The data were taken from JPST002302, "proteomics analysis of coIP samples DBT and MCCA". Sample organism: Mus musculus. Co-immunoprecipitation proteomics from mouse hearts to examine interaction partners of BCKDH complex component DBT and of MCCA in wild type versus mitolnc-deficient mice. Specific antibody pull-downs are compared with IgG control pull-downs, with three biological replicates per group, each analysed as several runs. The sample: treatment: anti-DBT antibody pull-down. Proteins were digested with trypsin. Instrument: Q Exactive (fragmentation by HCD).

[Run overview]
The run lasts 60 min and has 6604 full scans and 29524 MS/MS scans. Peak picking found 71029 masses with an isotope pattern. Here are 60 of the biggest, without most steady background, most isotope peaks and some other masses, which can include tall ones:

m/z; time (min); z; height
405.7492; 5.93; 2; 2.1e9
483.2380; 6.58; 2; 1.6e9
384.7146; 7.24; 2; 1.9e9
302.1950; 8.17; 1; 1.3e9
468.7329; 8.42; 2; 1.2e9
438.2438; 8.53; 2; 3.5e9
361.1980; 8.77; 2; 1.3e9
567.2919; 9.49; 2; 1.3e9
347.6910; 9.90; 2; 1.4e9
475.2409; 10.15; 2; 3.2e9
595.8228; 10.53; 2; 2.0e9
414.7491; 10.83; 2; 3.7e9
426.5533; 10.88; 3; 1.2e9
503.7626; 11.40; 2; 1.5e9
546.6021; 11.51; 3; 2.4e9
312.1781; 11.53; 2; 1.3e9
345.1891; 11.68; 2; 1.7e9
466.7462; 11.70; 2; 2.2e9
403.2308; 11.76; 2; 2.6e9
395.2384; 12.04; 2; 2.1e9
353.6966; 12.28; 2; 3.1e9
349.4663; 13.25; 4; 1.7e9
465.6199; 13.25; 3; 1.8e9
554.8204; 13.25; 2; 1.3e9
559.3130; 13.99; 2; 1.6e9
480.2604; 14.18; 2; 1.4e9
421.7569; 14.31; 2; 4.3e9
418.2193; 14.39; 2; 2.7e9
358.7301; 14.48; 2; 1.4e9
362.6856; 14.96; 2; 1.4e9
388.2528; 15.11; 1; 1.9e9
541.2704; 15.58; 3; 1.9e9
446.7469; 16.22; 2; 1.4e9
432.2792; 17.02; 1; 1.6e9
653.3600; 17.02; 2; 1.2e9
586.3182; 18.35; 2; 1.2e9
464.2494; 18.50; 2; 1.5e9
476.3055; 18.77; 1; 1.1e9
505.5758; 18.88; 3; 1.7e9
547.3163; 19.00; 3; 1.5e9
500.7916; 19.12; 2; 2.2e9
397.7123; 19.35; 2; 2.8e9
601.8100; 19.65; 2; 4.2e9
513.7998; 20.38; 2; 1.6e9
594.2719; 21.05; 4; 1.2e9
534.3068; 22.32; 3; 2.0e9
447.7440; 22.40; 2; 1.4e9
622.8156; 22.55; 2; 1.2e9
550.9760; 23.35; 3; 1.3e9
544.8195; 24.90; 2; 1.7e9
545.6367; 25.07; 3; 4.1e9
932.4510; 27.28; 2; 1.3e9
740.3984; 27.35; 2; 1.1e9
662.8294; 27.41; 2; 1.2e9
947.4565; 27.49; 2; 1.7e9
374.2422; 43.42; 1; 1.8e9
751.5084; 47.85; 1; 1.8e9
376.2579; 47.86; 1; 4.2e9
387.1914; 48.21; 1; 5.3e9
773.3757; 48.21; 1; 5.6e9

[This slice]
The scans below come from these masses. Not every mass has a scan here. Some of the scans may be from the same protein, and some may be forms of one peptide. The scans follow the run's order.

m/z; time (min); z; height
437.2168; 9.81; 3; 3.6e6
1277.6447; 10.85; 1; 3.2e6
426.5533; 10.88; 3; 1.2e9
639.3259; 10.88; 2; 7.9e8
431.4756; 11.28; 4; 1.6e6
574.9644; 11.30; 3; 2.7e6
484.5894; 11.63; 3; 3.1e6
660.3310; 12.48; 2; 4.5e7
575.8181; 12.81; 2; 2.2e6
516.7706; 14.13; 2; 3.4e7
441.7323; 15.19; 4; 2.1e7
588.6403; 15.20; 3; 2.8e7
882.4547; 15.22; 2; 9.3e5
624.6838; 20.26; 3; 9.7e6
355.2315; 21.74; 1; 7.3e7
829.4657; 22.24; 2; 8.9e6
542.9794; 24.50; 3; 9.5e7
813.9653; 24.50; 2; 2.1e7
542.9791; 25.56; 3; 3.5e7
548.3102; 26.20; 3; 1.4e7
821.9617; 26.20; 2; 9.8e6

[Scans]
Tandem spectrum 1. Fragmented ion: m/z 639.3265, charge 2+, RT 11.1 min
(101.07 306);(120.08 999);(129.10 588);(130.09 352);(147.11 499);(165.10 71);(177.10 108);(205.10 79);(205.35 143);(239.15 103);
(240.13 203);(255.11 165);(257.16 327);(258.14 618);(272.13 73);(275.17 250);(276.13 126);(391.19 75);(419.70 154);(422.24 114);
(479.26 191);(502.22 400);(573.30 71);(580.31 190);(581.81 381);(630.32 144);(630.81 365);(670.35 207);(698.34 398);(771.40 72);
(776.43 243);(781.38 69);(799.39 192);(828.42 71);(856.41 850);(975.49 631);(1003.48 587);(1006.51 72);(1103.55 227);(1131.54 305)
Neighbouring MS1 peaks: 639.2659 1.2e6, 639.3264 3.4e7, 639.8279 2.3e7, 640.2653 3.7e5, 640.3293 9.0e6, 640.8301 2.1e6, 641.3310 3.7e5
Rank 1: DRTEPVTGFQK, 99%
Source protein: Lipoamide acyltransferase component of branched-chain alpha-keto acid dehydrogenase complex, mitochondrial (Dbt, P53395)
Ion assignments: {"120.08": "immonium F", "856.41": "b_8", "975.49": "a_9", "258.14": "y_2-NH3", "129.10": "y_1-H2O", "1003.48": "b_9", "147.11": "y_1", "502.22": "b_4", "698.34": "b_6", "581.81": "y_10 2+", "630.81": "parent-NH3 2+", "130.09": "y_1-NH3", "257.16": "y_2-H2O", "101.07": "immonium Q", "1131.54": "b_10", "275.17": "y_2", "776.43": "y_7", "1103.55": "a_10", "670.35": "a_6", "799.39": "b_7", "479.26": "y_4", "580.31": "y_5", "255.11": "b_2-NH3", "419.70": "b_8-H2O 2+", "630.32": "parent-H2O 2+", "276.13": "int(FQ)", "422.24": "y_3", "177.10": "int(GF-CO)", "205.10": "int(GF)", "391.19": "b_7-H2O 2+", "272.13": "b_2", "1006.51": "y_9", "771.40": "a_7", "573.30": "y_10-NH3 2+", "828.42": "a_8", "781.38": "b_7-H2O"}

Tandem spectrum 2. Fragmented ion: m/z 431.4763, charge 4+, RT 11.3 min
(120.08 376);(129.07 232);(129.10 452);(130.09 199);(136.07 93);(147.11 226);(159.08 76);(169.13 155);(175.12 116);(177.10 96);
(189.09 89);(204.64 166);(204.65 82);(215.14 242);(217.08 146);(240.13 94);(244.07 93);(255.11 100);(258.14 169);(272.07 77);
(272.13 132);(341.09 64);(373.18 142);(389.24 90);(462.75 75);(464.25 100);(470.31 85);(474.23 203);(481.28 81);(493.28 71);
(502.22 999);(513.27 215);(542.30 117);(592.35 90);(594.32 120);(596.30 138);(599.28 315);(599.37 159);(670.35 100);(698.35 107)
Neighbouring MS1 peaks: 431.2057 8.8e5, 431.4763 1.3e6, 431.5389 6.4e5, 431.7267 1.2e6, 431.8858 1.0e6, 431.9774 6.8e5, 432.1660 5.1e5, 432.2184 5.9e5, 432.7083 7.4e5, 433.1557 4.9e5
Relative to scan 1, this peptide measures about 445.24 Da heavier. The peaks in common include that scan's b_2, b_4, b_6 and y_1.
Rank 1: DRTEPVTGFQKAM[Oxidation]VK, 99%
Source protein: Lipoamide acyltransferase component of branched-chain alpha-keto acid dehydrogenase complex, mitochondrial (Dbt, P53395)
Ion assignments: {"502.22": "b_4", "129.10": "y_1-H2O", "120.08": "immonium F", "599.28": "b_5", "147.11": "y_1", "513.27": "y_9 2+", "474.23": "a_4", "130.09": "y_1-NH3", "258.14": "int(VTG)", "373.18": "b_3", "272.13": "b_2", "698.35": "b_6", "670.35": "a_6", "255.11": "b_2-NH3", "464.25": "y_4", "240.13": "int(VTG-H2O)", "592.35": "y_5", "481.28": "y_9-CH4SO 2+", "159.08": "int(TG)", "462.75": "y_8 2+"}

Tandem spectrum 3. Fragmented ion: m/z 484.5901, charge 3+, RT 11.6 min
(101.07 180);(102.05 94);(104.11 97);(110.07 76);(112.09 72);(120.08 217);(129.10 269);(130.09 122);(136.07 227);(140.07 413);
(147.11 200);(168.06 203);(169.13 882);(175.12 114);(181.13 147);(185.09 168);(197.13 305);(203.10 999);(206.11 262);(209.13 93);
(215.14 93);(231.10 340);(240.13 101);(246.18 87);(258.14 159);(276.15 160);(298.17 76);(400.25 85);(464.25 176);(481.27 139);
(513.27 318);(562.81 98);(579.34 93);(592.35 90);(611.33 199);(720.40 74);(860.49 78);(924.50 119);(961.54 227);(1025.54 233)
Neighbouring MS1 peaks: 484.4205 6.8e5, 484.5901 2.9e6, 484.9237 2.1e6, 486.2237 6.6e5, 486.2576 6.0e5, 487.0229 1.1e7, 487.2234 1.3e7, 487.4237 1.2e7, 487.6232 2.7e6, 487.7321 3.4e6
Against scan 2, the neutral mass is about 271.13 Da lighter. The peaks in common include scan 2's y_1, y_4, y_5 and y_9 2+. Shifted by that mass: that scan's b_4 to 231.10 (b_2 here).
Rank 1: TEPVTGFQKAM[Oxidation]VK, 99%
Source protein: Lipoamide acyltransferase component of branched-chain alpha-keto acid dehydrogenase complex, mitochondrial (Dbt, P53395)
Ion assignments: {"203.10": "a_2", "169.13": "int(PV-CO)", "231.10": "b_2", "513.27": "y_9 2+", "197.13": "int(PV)", "129.10": "y_1-H2O", "1025.54": "y_9", "961.54": "y_9-CH4SO", "120.08": "immonium F", "147.11": "y_1", "611.33": "y_11 2+", "101.07": "immonium Q", "464.25": "y_4", "258.14": "int(VTG)", "481.27": "y_9-CH4SO 2+", "130.09": "y_1-NH3", "924.50": "y_8", "240.13": "int(VTG-H2O)", "562.81": "y_10 2+", "102.05": "immonium E", "579.34": "y_11-CH4SO 2+", "592.35": "y_5", "246.18": "y_2", "400.25": "y_4-CH4SO", "860.49": "y_8-CH4SO", "298.17": "int(PVT)", "720.40": "y_6"}

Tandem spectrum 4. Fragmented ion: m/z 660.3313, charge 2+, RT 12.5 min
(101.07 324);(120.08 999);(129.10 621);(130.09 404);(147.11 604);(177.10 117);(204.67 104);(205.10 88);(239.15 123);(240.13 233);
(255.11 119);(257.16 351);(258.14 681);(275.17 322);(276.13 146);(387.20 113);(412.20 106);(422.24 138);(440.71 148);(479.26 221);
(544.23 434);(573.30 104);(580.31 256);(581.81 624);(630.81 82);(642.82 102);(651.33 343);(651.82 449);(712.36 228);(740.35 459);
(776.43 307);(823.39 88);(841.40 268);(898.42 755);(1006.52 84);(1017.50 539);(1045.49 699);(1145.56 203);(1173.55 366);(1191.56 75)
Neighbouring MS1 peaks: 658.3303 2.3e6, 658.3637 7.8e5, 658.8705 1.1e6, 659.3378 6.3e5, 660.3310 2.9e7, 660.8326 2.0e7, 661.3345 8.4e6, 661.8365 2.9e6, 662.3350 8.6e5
Against scan 1, the neutral mass is about 42.01 Da heavier. The peaks in common include that scan's y_1, y_2, y_3, y_4, y_5, y_7, y_9 and y_10 2+. Shifted by that mass: that scan's b_4 to 544.23, b_6 to 740.35, b_7 to 841.40, b_8 to 898.42, b_9 to 1045.49.
Rank 1: [Acetyl]-DRTEPVTGFQK, 60%
Source protein: Lipoamide acyltransferase component of branched-chain alpha-keto acid dehydrogenase complex, mitochondrial (Dbt, P53395), if the peptide is right
Ion assignments: {"120.08": "immonium F", "898.42": "b_8", "1045.49": "b_9", "258.14": "y_2-NH3", "581.81": "y_10 2+", "129.10": "y_1-H2O", "147.11": "y_1", "1017.50": "a_9", "740.35": "b_6", "651.82": "parent-NH3 2+", "544.23": "b_4", "130.09": "y_1-NH3", "1173.55": "b_10", "257.16": "y_2-H2O", "651.33": "parent-H2O 2+", "101.07": "immonium Q", "275.17": "y_2", "776.43": "y_7", "841.40": "b_7", "580.31": "y_5", "712.36": "a_6", "479.26": "y_4", "1145.56": "a_10", "440.71": "b_8-H2O 2+", "276.13": "int(FQ)", "422.24": "y_3", "177.10": "int(GF-CO)", "387.20": "a_3", "412.20": "b_7-H2O 2+", "573.30": "y_10-NH3 2+", "205.10": "int(GF)", "823.39": "b_7-H2O", "1006.52": "y_9"}

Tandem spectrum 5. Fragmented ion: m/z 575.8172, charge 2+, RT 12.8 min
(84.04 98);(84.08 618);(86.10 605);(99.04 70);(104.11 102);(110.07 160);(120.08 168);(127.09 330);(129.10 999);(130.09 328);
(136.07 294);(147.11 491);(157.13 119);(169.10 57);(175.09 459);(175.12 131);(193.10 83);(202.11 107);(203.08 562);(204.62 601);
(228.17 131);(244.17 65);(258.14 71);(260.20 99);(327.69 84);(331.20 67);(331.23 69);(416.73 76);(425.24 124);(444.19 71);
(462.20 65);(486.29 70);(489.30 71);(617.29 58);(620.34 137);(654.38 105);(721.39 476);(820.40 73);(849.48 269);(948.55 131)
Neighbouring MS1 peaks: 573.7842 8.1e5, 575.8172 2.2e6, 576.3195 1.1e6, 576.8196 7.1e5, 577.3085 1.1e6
Rank 1: AMVKTMSAALK, 99%
Source protein: Lipoamide acyltransferase component of branched-chain alpha-keto acid dehydrogenase complex, mitochondrial (Dbt, P53395)
Ion assignments: {"129.10": "y_1-H2O", "84.08": "immonium K-NH3", "86.10": "immonium L/I", "203.08": "b_2", "147.11": "y_1", "721.39": "y_7", "175.09": "a_2", "130.09": "y_1-NH3", "849.48": "y_8", "620.34": "y_6", "228.17": "int(VK)", "948.55": "y_9", "425.24": "y_8 2+", "260.20": "y_2", "416.73": "y_8-NH3 2+", "820.40": "b_8", "489.30": "y_5", "331.23": "y_3"}

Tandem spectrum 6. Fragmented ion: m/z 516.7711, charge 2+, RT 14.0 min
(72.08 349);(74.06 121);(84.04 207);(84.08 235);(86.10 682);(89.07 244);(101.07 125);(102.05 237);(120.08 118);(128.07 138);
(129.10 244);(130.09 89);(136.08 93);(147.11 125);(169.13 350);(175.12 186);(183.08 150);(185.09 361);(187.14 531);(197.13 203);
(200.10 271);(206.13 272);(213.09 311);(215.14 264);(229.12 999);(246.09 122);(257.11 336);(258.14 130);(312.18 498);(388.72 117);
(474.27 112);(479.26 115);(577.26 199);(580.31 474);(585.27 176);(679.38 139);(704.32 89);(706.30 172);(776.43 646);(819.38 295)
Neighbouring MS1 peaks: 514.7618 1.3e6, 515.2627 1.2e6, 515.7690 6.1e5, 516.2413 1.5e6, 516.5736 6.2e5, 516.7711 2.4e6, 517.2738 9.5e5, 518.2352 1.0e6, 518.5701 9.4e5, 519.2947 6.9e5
Against scan 1, this peptide measures about 245.11 Da lighter. Shared peaks include scan 1's y_1, y_4, y_5 and y_7. Moved by the same mass: scan 1's b_4 to 257.11 (b_2 here).
Rank 1: [Delta:H(2)C(2)]-TEPVTGFQK, 80%
Source protein: Lipoamide acyltransferase component of branched-chain alpha-keto acid dehydrogenase complex, mitochondrial (Dbt, P53395), if the peptide is right
Ion assignments: {"229.12": "a_2", "776.43": "y_7", "580.31": "y_5", "72.08": "immonium V", "257.11": "b_2", "129.10": "y_1-H2O", "102.05": "immonium E", "84.08": "immonium K-NH3", "84.04": "immonium E-H2O", "679.38": "y_6", "128.07": "b_1", "258.14": "y_2-NH3", "101.07": "immonium Q", "147.11": "y_1", "74.06": "immonium T", "120.08": "immonium F", "388.72": "y_7 2+", "479.26": "y_4", "130.09": "y_1-NH3"}

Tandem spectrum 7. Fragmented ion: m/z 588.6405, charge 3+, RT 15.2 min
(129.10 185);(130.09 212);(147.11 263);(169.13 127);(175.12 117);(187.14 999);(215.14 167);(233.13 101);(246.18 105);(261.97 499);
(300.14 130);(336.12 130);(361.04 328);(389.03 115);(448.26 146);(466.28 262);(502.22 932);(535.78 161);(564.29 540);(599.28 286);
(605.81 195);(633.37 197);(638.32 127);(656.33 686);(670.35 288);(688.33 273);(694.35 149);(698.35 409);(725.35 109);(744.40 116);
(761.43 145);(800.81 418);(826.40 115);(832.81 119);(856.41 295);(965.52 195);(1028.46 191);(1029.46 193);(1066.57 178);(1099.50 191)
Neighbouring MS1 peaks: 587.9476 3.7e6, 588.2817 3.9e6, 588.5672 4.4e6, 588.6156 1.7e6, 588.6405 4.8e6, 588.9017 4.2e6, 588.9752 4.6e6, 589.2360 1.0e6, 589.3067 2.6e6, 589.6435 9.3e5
Compared with scan 2, the neutral mass is about 41.02 Da heavier. Recurring here: scan 2's b_4, b_5, b_6 and y_1. Moved by the same mass: that scan's y_5 to 633.37.
Rank 1: DRTEPVTGFQK[Carbamidomethyl]AMVK, 90%
Source protein: Lipoamide acyltransferase component of branched-chain alpha-keto acid dehydrogenase complex, mitochondrial (Dbt, P53395)
Ion assignments: {"502.22": "b_4", "698.35": "b_6", "856.41": "b_8", "670.35": "a_6", "599.28": "b_5", "147.11": "y_1", "130.09": "y_1-NH3", "633.37": "y_5", "965.52": "y_8", "129.10": "y_1-H2O", "1066.57": "y_9", "694.35": "b_12 2+", "448.26": "y_4", "761.43": "y_6", "300.14": "b_5 2+", "744.40": "y_6-NH3", "246.18": "y_2"}

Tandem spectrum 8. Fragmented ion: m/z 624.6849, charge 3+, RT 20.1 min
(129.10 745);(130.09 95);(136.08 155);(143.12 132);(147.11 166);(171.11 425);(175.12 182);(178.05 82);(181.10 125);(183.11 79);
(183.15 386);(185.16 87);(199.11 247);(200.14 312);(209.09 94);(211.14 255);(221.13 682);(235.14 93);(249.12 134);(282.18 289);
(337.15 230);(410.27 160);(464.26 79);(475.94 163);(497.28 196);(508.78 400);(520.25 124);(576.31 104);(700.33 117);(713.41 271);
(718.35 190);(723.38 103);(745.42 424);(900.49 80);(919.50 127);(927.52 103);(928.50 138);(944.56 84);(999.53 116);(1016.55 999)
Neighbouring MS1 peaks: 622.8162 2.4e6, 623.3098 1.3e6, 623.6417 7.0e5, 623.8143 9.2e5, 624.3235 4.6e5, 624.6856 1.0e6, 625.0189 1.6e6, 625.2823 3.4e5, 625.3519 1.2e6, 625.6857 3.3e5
Rank 1: TFPTPIAKPPVFTGKDR, 80%; else DRTFPTPIAKPPVFTGK, 5%
More than one sequence is compatible with the scan.
Source protein: Lipoamide acyltransferase component of branched-chain alpha-keto acid dehydrogenase complex, mitochondrial (Dbt, P53395), if the peptide is right
Ion assignments, taking the likeliest candidate: {"1016.55": "y_9", "221.13": "a_2", "508.78": "y_9 2+", "282.18": "int(PIA)", "713.41": "y_13 2+", "175.12": "y_1", "410.27": "int(PIAK)", "249.12": "b_2", "919.50": "y_8", "999.53": "y_9-NH3", "576.31": "y_5", "723.38": "y_6"}

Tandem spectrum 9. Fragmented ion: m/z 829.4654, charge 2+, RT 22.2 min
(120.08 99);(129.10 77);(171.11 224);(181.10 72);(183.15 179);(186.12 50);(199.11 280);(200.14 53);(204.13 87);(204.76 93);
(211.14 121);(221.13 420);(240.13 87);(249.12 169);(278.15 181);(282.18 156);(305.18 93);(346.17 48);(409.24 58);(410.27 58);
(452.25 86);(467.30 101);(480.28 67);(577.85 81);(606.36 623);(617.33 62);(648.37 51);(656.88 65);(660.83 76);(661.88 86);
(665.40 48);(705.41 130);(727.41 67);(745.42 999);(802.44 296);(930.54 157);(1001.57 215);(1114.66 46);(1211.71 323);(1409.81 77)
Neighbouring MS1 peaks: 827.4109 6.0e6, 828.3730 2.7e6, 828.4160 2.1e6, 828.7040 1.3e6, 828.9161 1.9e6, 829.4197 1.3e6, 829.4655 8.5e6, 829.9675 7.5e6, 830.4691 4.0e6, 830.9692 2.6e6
Rank 1: TFPTPIAK[Carbamidomethyl]PPVFTGK, 75%
Source protein: Lipoamide acyltransferase component of branched-chain alpha-keto acid dehydrogenase complex, mitochondrial (Dbt, P53395), if the peptide is right
Ion assignments: {"745.42": "y_7", "606.36": "y_11 2+", "221.13": "a_2", "1211.71": "y_11", "199.11": "int(PT)", "171.11": "int(PT-CO)", "1001.57": "y_9", "183.15": "int(PI-CO)", "249.12": "b_2", "930.54": "y_8", "282.18": "int(PIA)", "705.41": "y_13 2+", "211.14": "int(PI)", "467.30": "int(PIAK[Carbamidomethyl])", "120.08": "immonium F", "305.18": "y_3", "204.13": "y_2", "452.25": "y_4", "129.10": "y_1-H2O", "1409.81": "y_13", "181.10": "int(PT-H2O)", "480.28": "int(PTPIA)", "727.41": "y_7-H2O", "656.88": "y_12 2+", "409.24": "int(PTPI)", "648.37": "y_6", "186.12": "y_2-H2O", "665.40": "int(PTPIAK[Carbamidomethyl])", "346.17": "b_3", "1114.66": "y_10"}

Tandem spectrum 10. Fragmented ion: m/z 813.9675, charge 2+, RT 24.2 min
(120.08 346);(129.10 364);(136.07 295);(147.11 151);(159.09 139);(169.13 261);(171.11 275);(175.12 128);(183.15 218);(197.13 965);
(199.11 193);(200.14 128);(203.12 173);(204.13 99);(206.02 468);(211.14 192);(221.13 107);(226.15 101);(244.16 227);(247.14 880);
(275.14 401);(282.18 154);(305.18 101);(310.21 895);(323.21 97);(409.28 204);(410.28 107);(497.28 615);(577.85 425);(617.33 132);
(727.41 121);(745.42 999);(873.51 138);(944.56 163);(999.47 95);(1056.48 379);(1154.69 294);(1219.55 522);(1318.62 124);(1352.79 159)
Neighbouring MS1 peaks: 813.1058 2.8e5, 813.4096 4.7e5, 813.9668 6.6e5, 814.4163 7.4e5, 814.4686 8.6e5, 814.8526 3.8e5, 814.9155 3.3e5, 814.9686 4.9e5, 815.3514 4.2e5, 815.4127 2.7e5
Rank 1: [Delta:H(2)C(2)]-TFPTPIAKPPVFTGK, 85%
Source protein: Lipoamide acyltransferase component of branched-chain alpha-keto acid dehydrogenase complex, mitochondrial (Dbt, P53395)
Ion assignments: {"745.42": "y_7", "247.14": "a_2", "577.85": "y_11 2+", "275.14": "b_2", "129.10": "y_1-H2O", "120.08": "immonium F", "1154.69": "y_11", "944.56": "y_9", "1352.79": "y_13", "282.18": "int(PIA)", "147.11": "y_1", "873.51": "y_8", "727.41": "y_7-H2O", "410.28": "int(PIAK)", "305.18": "y_3", "204.13": "y_2", "323.21": "int(KPP)"}

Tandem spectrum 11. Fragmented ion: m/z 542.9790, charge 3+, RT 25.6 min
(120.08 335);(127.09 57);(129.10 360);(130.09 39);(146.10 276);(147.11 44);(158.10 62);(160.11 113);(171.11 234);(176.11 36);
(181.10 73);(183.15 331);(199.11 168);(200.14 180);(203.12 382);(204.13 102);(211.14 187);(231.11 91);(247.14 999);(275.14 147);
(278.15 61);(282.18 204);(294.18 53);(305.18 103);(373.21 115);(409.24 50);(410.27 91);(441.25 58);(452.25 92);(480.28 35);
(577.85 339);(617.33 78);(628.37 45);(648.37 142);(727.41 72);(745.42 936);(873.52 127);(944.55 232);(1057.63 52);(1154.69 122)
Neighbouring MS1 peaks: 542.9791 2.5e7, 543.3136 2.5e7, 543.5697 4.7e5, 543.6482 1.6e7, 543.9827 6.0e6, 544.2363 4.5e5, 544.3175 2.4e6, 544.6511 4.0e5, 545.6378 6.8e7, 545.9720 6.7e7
Same neutral mass as scan 10, at another charge. Shared peaks include scan 10's y_1, y_2, y_3, y_7, y_8, y_9, y_11 and y_11 2+.
Rank 1: [Delta:H(2)C(2)]-TFPTPIAKPPVFTGK, 80%
Source protein: Lipoamide acyltransferase component of branched-chain alpha-keto acid dehydrogenase complex, mitochondrial (Dbt, P53395), if the peptide is right
Ion assignments: {"247.14": "a_2", "745.42": "y_7", "129.10": "y_1-H2O", "577.85": "y_11 2+", "120.08": "immonium F", "183.15": "int(PI-CO)", "171.11": "int(PT-CO)", "944.55": "y_9", "282.18": "int(PIA)", "211.14": "int(PI)", "200.14": "int(AK)", "199.11": "int(PT)", "275.14": "b_2", "648.37": "y_6", "873.52": "y_8", "1154.69": "y_11", "373.21": "y_7 2+", "305.18": "y_3", "204.13": "y_2", "452.25": "y_4", "410.27": "int(PIAK)", "181.10": "int(PT-H2O)", "727.41": "y_7-H2O", "441.25": "int(PPVF)", "294.18": "int(PPV)", "1057.63": "y_10", "409.24": "int(PTPI)", "628.37": "y_12 2+", "147.11": "y_1", "130.09": "y_1-NH3", "480.28": "int(PTPIA)"}

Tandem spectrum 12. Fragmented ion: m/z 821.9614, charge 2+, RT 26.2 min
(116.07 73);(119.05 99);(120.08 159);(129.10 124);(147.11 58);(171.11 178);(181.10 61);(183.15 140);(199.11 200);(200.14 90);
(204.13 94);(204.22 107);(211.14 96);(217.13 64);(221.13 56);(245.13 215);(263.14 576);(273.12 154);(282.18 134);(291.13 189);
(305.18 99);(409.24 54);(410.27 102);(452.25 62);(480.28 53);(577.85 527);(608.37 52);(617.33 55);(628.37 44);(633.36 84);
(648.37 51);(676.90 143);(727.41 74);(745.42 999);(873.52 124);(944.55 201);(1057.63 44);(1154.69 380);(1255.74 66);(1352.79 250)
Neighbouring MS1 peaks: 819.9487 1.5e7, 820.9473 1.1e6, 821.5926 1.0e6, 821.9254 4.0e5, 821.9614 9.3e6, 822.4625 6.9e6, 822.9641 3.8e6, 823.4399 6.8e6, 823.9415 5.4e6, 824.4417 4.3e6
Compared with scan 10, this peptide measures about 15.99 Da heavier. Recurring here: scan 10's y_2, y_3, y_7, y_8, y_9, y_11, y_11 2+ and y_13. Shifted by that mass: that scan's b_2 to 291.13.
Rank 1: [Acetyl]-TFPTPIAKPPVFTGK, 85%
Source protein: Lipoamide acyltransferase component of branched-chain alpha-keto acid dehydrogenase complex, mitochondrial (Dbt, P53395)
Ion assignments: {"745.42": "y_7", "263.14": "a_2", "577.85": "y_11 2+", "1154.69": "y_11", "1352.79": "y_13", "245.13": "int(FP)", "944.55": "y_9", "199.11": "int(PT)", "291.13": "b_2", "171.11": "int(PT-CO)", "120.08": "immonium F", "273.12": "b_2-H2O", "676.90": "y_13 2+", "183.15": "int(PI-CO)", "282.18": "int(PIA)", "873.52": "y_8", "129.10": "y_1-H2O", "410.27": "int(PIAK)", "305.18": "y_3", "211.14": "int(PI)", "204.13": "y_2", "200.14": "int(AK)", "727.41": "y_7-H2O", "116.07": "a_1", "1255.74": "y_12", "217.13": "int(FP-CO)", "452.25": "y_4", "181.10": "int(PT-H2O)", "147.11": "y_1", "409.24": "int(PTPI)", "480.28": "int(PTPIA)", "608.37": "int(PTPIAK)", "648.37": "y_6", "628.37": "y_12 2+", "1057.63": "y_10"}

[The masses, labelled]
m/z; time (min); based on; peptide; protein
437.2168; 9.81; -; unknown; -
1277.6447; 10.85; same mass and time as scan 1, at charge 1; DRTEPVTGFQK; Dbt
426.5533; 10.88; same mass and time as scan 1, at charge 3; DRTEPVTGFQK; Dbt
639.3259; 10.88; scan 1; DRTEPVTGFQK; Dbt
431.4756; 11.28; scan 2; DRTEPVTGFQKAM[Oxidation]VK; Dbt
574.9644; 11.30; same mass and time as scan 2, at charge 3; DRTEPVTGFQKAM[Oxidation]VK; Dbt
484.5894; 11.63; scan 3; TEPVTGFQKAM[Oxidation]VK; Dbt
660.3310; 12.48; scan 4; [Acetyl]-DRTEPVTGFQK (uncertain); Dbt, if the peptide is right
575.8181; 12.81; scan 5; AMVKTMSAALK; Dbt
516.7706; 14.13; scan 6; [Delta:H(2)C(2)]-TEPVTGFQK (uncertain); Dbt, if the peptide is right
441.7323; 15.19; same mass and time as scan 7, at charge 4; DRTEPVTGFQK[Carbamidomethyl]AMVK; Dbt
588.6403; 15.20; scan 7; DRTEPVTGFQK[Carbamidomethyl]AMVK; Dbt
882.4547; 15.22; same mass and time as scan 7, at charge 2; DRTEPVTGFQK[Carbamidomethyl]AMVK; Dbt
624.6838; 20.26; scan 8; TFPTPIAKPPVFTGKDR (uncertain); Dbt, if the peptide is right
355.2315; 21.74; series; probably an ethoxylated polymer, in a series with steps of C2H4O; -
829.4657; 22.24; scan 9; TFPTPIAK[Carbamidomethyl]PPVFTGK (uncertain); Dbt, if the peptide is right
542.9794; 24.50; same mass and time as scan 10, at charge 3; [Delta:H(2)C(2)]-TFPTPIAKPPVFTGK; Dbt
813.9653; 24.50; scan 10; [Delta:H(2)C(2)]-TFPTPIAKPPVFTGK; Dbt
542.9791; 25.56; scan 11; [Delta:H(2)C(2)]-TFPTPIAKPPVFTGK (uncertain); Dbt, if the peptide is right
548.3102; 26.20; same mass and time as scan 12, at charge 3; [Acetyl]-TFPTPIAKPPVFTGK; Dbt
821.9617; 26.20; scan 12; [Acetyl]-TFPTPIAKPPVFTGK; Dbt

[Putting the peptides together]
- Scans 1, 2, 3, 5, 7, 10 and 12: 5 peptides of Lipoamide acyltransferase component of branched-chain alpha-keto acid dehydrogenase complex, mitochondrial (Dbt, P53395). These scans cover residues 236-272 of its 482 residues. Scans 4, 6, 8, 9 and 11 may belong here too.